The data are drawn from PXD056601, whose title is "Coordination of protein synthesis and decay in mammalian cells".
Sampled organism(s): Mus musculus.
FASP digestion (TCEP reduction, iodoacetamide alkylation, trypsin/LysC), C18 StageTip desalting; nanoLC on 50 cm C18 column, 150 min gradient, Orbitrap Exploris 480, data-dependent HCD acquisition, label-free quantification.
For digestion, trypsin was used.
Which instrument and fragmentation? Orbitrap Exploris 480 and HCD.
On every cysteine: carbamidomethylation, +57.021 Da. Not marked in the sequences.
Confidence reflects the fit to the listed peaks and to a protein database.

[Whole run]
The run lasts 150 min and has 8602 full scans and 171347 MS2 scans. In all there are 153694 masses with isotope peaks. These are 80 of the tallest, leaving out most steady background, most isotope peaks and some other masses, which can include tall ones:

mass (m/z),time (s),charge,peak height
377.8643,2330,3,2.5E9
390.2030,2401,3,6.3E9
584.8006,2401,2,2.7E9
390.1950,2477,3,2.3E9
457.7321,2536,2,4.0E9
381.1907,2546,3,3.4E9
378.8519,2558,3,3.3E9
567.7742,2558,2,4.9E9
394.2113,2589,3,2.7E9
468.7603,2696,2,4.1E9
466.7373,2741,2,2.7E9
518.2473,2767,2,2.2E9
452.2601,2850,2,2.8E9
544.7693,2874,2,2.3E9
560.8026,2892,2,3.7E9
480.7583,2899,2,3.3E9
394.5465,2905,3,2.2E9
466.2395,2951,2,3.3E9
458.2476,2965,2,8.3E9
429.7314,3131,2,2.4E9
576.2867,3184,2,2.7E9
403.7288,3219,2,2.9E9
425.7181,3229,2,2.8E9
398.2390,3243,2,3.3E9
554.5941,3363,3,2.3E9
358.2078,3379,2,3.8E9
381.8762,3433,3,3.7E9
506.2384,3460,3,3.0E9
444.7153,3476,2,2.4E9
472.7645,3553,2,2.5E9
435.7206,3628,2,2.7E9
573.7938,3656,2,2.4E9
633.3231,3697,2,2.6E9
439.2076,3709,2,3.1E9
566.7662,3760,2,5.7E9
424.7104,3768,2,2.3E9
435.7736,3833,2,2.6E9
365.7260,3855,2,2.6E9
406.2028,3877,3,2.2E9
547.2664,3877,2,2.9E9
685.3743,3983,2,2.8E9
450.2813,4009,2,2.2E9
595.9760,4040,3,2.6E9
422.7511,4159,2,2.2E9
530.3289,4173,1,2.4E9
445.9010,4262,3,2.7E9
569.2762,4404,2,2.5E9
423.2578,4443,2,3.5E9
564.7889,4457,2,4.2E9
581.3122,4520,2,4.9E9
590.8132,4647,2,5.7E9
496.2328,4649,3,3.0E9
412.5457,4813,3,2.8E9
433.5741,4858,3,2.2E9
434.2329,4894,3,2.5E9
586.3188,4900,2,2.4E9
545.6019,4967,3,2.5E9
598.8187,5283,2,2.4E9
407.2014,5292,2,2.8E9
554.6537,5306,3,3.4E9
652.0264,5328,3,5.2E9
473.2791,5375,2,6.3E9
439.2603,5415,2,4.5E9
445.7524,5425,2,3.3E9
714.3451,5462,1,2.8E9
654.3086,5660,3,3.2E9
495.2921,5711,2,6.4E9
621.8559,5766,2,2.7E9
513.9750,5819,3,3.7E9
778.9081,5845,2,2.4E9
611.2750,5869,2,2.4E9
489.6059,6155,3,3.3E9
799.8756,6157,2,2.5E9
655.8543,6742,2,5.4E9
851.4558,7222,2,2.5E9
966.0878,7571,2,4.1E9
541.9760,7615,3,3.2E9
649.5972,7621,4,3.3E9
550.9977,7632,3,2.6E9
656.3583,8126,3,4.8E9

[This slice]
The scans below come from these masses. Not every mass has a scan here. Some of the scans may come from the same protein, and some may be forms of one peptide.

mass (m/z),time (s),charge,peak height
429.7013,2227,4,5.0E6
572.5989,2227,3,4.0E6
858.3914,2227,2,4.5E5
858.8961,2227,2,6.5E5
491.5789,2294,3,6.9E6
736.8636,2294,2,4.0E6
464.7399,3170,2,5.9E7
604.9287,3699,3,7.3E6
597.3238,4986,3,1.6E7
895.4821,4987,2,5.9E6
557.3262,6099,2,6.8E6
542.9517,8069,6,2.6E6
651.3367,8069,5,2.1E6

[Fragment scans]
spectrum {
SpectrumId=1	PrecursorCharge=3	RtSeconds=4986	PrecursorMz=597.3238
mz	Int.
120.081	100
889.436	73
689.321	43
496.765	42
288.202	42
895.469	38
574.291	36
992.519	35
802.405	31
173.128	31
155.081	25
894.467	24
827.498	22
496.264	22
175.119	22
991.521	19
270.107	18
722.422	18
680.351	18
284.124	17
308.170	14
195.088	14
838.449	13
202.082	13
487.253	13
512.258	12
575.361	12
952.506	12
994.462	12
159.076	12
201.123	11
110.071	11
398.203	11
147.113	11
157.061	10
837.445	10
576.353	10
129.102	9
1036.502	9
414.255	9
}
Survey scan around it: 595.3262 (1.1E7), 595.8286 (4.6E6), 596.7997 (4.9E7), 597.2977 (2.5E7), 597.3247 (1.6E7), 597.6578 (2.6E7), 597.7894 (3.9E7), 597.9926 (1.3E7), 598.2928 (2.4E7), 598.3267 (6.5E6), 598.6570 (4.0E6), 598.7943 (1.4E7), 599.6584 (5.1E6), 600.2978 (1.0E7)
Assignments: 147.113: y_1+ +K | 827.498: y_8+ | 414.255: y_8++ | 195.088: b_2+ +GH | 308.170: b_3+ +L | 512.258: b_5+ +FG | 680.351: b_7+ +PA | 129.102: y_1-H2O+ | 284.124: int PGE | 398.203: int PTQA | 110.071: immonium H | 120.081: immonium F
Peptide call: GHLFGPAPGEPTQAVAIK (90%)
Looks chimeric with: TGFSLDNGDLR (2+), giving 159.076: b_2+ | 175.119: y_1+ | 288.202: y_2+ | 574.291: y_5+ | 689.321: y_6+ | 802.405: y_7+ | 889.436: y_8+ | 1036.502: y_9+

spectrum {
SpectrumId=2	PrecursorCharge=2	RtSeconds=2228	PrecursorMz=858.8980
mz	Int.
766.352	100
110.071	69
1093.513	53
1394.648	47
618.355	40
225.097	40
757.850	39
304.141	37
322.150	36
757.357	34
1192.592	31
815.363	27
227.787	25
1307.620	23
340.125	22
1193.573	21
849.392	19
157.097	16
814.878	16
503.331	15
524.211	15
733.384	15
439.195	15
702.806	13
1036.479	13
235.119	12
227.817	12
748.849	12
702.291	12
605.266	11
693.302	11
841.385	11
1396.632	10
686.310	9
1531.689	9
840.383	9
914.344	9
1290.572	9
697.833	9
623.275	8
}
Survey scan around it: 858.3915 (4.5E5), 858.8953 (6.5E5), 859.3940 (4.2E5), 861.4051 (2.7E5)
Assignments: 503.331: y_4+ | 618.355: y_5+ +D | 733.384: y_6+ +D | 1036.479: y_9+ +STD | 1093.513: y_10+ +G | 1192.592: y_11+ +V | 1307.620: y_12+ +D | 1394.648: y_13+ +S | 697.833: y_13++ | 1531.689: y_14+ +H | 766.352: y_14++ | 814.878: y_15++ +P | 322.150: b_3+ +SPH | 524.211: b_5+ +SD | 623.275: b_6+ +V | 1290.572: y_12-NH3+ | 757.357: y_14-H2O++ | 757.850: y_14-NH3++ | 304.141: b_3-H2O+ | 605.266: b_6-H2O+ | 157.097: a_2+ | 849.392: precursor-H2O++ | 225.097: int HS | 235.119: int PH | 340.125: int HSD | 439.195: int HSDV | 110.071: immonium H
Peptide call: SPHSDVGSTDDDRTVK at M+1 (99%)

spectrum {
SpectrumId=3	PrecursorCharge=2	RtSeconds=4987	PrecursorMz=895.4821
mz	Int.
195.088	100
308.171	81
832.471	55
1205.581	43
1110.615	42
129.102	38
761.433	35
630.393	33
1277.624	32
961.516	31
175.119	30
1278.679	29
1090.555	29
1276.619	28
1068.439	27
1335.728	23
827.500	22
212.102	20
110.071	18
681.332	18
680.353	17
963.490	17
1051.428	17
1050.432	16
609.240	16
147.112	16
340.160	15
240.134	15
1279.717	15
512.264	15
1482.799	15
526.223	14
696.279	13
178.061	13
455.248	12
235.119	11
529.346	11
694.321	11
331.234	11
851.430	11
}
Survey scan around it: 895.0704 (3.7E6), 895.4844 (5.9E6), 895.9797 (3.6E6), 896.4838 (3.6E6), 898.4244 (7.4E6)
Same neutral mass as scan 1, in a different charge state and at about the same time. Recurring here: that scan's b_2+, b_3+, b_5+, b_7+, y_1+ and y_8+.
Assignments: 147.112: y_1+ +K | 331.234: y_3+ +AI | 827.500: y_8+ | 1110.615: y_11+ +PGE | 1335.728: y_14+ +GPA | 1482.799: y_15+ +F | 195.088: b_2+ +GH | 308.171: b_3+ +L | 512.264: b_5+ +FG | 680.353: b_7+ +PA | 129.102: y_1-H2O+ | 110.071: immonium H
Peptide call: GHLFGPAPGEPTQAVAIK (90%)
Looks chimeric with: EKDSPHMQDPNQADEEAMTQIIR (3+), giving 175.119: y_1+ | 529.346: y_4+ | 630.393: y_5+ | 694.321: b_6+ | 761.433: y_6+ | 832.471: y_7+ | 961.516: y_8+ | 1068.439: b_9+ | 1090.555: y_9+ | 1205.581: y_10+ | 1276.619: y_11+

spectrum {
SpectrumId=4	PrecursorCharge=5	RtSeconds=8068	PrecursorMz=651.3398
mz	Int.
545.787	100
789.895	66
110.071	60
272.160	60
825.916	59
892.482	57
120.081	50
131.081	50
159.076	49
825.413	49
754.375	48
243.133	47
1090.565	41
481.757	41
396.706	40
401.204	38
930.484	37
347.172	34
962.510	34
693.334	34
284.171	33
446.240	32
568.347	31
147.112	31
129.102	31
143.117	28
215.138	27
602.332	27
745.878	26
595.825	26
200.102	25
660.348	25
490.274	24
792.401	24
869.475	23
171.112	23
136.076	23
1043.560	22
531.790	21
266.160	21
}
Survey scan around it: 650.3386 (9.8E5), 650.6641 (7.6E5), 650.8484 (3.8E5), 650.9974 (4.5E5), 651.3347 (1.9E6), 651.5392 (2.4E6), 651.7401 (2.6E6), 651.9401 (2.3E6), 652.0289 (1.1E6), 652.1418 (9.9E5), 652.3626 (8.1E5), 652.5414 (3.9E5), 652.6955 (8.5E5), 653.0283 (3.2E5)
Assignments: 147.112: y_1+ +K | 284.171: y_2+ +H | 930.484: y_8+ | 1043.560: y_9+ +L | 595.825: y_10++ +F | 660.348: y_11++ +E | 754.375: y_13++ +GM | 789.895: y_14++ +A | 825.413: y_15++ +A | 159.076: b_2+ +SA | 272.160: b_3+ +L | 401.204: b_4+ +E | 745.878: b_14++ | 129.102: y_1-H2O+ | 266.160: y_2-H2O+ | 602.332: y_5-NH3+ | 131.081: a_2+ | 143.117: int VA-CO | 171.112: int VA | 200.102: int AQ | 215.138: int LE-CO | 243.133: int LE | 693.334: int PPDFVH | 110.071: immonium H | 120.081: immonium F | 825.916: y_15++ 13C
Peptide call: SALEPPDFVHVVAQIAAGMEFLSSHHVVHK (90%)

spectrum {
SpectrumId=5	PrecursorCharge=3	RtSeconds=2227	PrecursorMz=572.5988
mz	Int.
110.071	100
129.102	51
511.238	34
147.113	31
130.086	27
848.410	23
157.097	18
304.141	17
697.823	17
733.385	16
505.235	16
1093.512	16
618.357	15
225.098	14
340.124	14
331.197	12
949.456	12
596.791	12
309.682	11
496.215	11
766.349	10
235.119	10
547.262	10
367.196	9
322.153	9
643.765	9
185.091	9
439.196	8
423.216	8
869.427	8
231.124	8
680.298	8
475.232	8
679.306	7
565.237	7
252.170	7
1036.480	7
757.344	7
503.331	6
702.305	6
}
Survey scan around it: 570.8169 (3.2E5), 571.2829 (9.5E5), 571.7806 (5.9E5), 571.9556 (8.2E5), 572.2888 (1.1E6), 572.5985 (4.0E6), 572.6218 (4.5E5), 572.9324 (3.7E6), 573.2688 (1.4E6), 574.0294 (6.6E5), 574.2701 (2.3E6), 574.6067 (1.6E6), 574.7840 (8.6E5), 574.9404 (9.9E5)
Assignments: 147.113: y_1+ +K | 503.331: y_4+ +RTV | 252.170: y_4++ | 618.357: y_5+ +D | 309.682: y_5++ | 733.385: y_6+ +D | 367.196: y_6++ | 848.410: y_7+ +D | 949.456: y_8+ +T | 475.232: y_8++ | 1036.480: y_9+ +S | 1093.512: y_10+ +G | 547.262: y_10++ | 596.791: y_11++ +V | 697.823: y_13++ +SD | 766.349: y_14++ +H | 511.238: y_14+++ | 185.091: b_2+ +SP | 322.153: b_3+ +H | 680.298: b_7+ | 129.102: y_1-H2O+ | 130.086: y_1-NH3+ | 757.344: y_14-H2O++ | 304.141: b_3-H2O+ | 157.097: a_2+ | 225.098: int HS | 235.119: int PH | 340.124: int HSD | 439.196: int HSDV | 110.071: immonium H
Peptide call: SPHSDVGSTDDDRTVK (99%)

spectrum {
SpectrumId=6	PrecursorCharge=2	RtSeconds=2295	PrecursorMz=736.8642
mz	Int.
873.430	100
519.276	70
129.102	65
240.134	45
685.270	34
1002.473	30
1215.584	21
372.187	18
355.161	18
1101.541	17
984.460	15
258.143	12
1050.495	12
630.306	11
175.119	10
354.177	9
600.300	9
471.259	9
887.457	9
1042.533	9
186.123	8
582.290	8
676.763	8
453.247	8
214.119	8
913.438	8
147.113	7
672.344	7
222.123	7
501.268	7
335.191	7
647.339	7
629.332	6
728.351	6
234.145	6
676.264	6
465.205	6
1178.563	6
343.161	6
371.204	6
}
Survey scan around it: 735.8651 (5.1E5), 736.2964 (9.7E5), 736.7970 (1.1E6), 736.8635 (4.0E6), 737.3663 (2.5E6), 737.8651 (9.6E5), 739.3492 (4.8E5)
Assignments: 147.113: y_1+ +K | 234.145: y_2+ +S | 335.191: y_3+ +T | 519.276: y_5+ +PS | 647.339: y_6+ +Q | 873.430: y_8+ +PE | 1002.473: y_9+ +E | 1101.541: y_10+ +V | 1215.584: y_11+ +N | 672.344: y_12++ +K | 258.143: b_2+ +EK | 372.187: b_3+ +N | 471.259: b_4+ +V | 600.300: b_5+ +E | 129.102: y_1-H2O+ | 501.268: y_5-H2O+ | 630.306: y_6-NH3+ | 984.460: y_9-H2O+ | 240.134: b_2-H2O+ | 354.177: b_3-H2O+ | 355.161: b_3-NH3+ | 453.247: b_4-H2O+ | 582.290: b_5-H2O+ | 728.351: precursor-NH3++ | 186.123: int NV-CO | 214.119: int NV | 343.161: int NVE
Peptide call: EKNVEPEQPSTSK (99%)

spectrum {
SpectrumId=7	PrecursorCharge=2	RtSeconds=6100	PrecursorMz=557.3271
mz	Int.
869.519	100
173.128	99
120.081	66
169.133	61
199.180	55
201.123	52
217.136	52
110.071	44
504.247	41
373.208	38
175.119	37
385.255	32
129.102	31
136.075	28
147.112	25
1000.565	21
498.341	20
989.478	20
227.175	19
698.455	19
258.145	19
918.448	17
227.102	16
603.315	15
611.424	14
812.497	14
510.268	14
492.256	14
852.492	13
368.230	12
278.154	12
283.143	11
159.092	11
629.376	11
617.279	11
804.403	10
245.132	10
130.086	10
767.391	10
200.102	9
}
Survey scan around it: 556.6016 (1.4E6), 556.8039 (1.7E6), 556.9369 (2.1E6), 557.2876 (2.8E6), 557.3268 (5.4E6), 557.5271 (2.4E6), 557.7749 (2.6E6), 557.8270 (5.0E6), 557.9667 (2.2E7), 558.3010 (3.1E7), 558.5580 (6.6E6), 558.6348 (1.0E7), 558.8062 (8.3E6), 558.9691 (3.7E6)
Assignments: 175.119: y_1+ +R | 385.255: y_3+ +PI | 498.341: y_4+ +L | 611.424: y_5+ +L | 698.455: y_6+ +S | 812.497: y_7+ +N | 869.519: y_8+ +G | 1000.565: y_9+ +M | 245.132: b_2+ +LM | 368.230: y_3-NH3+ | 852.492: y_8-NH3+ | 217.136: a_2+
Peptide call: LMGNSLLPIR (99%)

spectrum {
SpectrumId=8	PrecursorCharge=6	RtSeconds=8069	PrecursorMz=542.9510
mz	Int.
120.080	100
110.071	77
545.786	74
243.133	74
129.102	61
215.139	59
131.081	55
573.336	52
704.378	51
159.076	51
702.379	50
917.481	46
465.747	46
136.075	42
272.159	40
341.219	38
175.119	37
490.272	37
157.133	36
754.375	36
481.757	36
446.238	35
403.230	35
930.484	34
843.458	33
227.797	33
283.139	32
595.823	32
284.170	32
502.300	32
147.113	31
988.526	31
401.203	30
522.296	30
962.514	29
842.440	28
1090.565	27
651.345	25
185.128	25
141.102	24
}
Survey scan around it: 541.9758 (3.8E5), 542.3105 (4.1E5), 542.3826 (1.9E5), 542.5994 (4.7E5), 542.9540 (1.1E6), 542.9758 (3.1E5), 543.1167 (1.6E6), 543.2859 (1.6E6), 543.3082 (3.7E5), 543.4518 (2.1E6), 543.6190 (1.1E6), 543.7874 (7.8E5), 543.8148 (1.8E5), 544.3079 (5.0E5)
The same neutral mass as scan 4, at another charge and at about the same time. The peaks in common include scan 4's b_2+, b_3+, b_4+, y_1+, y_2+, y_8+, y_10++ and y_13++.
Assignments: 147.113: y_1+ +K | 284.170: y_2+ +H | 843.458: y_7+ | 930.484: y_8+ +S | 465.747: y_8++ | 522.296: y_9++ +L | 595.823: y_10++ +F | 754.375: y_13++ +GME | 159.076: b_2+ +SA | 272.159: b_3+ +L | 401.203: b_4+ +E | 129.102: y_1-H2O+ | 651.345: y_11-H2O++ | 131.081: a_2+ | 110.071: immonium H | 120.080: immonium F
Peptide call: SALEPPDFVHVVAQIAAGMEFLSSHHVVHK (90%)

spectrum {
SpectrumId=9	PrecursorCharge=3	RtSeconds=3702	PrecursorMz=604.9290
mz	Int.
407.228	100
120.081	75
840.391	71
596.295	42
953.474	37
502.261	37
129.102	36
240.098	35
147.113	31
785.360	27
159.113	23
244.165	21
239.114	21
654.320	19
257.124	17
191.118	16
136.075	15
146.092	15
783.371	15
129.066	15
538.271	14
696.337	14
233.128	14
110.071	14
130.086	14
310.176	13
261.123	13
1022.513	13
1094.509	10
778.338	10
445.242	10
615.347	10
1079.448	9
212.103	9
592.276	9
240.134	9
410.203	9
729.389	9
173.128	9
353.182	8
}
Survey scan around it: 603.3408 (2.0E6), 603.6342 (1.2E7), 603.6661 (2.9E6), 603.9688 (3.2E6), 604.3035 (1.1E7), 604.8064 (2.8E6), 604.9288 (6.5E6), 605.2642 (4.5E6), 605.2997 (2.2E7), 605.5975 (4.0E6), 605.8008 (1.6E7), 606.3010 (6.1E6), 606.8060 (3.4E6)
Assignments: 147.113: y_1+ +K | 244.165: y_2+ +P | 592.276: y_5+ +TSC | 778.338: y_7+ +GE | 1079.448: y_9+ +WD | 129.102: y_1-H2O+ | 130.086: y_1-NH3+ | 191.118: a_2+ | 120.081: immonium F
Peptide call: FAEEKEWDGETSCPK (90%)
Looks chimeric with: QQIGSSAMPYK (2+), giving 257.124: b_2+ | 310.176: y_2+ | 407.228: y_3+ | 538.271: y_4+ | 696.337: y_6+ | 783.371: y_7+ | 840.391: y_8+ | 953.474: y_9+

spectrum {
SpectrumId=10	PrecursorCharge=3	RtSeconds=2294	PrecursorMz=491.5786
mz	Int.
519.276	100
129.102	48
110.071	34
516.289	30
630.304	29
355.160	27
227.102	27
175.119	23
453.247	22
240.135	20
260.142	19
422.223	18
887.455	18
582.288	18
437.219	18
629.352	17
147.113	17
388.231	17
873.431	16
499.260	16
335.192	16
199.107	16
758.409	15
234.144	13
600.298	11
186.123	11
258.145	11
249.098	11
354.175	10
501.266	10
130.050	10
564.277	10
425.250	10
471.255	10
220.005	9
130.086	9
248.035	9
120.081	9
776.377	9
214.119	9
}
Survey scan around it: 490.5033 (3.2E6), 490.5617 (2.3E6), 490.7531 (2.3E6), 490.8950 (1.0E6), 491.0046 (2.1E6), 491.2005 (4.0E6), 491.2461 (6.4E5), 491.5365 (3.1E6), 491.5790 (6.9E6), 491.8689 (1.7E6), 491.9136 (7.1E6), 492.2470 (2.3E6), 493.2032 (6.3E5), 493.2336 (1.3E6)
Same neutral mass as scan 6, in a different charge state and at about the same time. Recurring here: scan 6's b_2+, b_4+, b_5+, y_1+, y_2+, y_3+, y_5+ and y_8+.
Assignments: 147.113: y_1+ +K | 234.144: y_2+ +S | 335.192: y_3+ +T | 422.223: y_4+ +S | 519.276: y_5+ +P | 260.142: y_5++ | 776.377: y_7+ +EQ | 873.431: y_8+ +P | 437.219: y_8++ | 258.145: b_2+ +EK | 471.255: b_4+ +NV | 600.298: b_5+ +E | 129.102: y_1-H2O+ | 130.086: y_1-NH3+ | 501.266: y_5-H2O+ | 630.304: y_6-NH3+ | 240.135: b_2-H2O+ | 354.175: b_3-H2O+ | 355.160: b_3-NH3+ | 453.247: b_4-H2O+ | 582.288: b_5-H2O+ | 186.123: int NV-CO | 199.107: int EP-CO | 214.119: int NV | 227.102: int EP
Peptide call: EKNVEPEQPSTSK (99%)

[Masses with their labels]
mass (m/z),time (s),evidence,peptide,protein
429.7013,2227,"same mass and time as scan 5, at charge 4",SPHSDVGSTDDDRTVK,Ror2
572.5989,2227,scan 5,SPHSDVGSTDDDRTVK,Ror2
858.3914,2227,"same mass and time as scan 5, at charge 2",SPHSDVGSTDDDRTVK,Ror2
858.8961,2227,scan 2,SPHSDVGSTDDDRTVK at M+1,Ror2
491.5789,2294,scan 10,EKNVEPEQPSTSK,Aven
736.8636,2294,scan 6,EKNVEPEQPSTSK,Aven
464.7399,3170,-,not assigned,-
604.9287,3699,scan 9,FAEEKEWDGETSCPK,Aven
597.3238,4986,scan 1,GHLFGPAPGEPTQAVAIK,Ror2
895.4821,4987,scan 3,GHLFGPAPGEPTQAVAIK,Ror2
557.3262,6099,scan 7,LMGNSLLPIR,Ror2
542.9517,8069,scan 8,SALEPPDFVHVVAQIAAGMEFLSSHHVVHK,Ror2
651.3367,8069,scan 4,SALEPPDFVHVVAQIAAGMEFLSSHHVVHK,Ror2

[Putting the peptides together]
- Scans 1, 2, 3, 4, 5, 7 and 8: 4 peptides of Tyrosine-protein kinase transmembrane receptor ROR2 (Ror2, Q9Z138). These scans cover residues 490-507, 569-614 and 648-657 of its 944 residues.
- Scans 6, 9 and 10: 2 peptides of Cell death regulator Aven (Aven, Q9D9K3). These scans cover residues 145-159 and 314-326 of its 342 residues.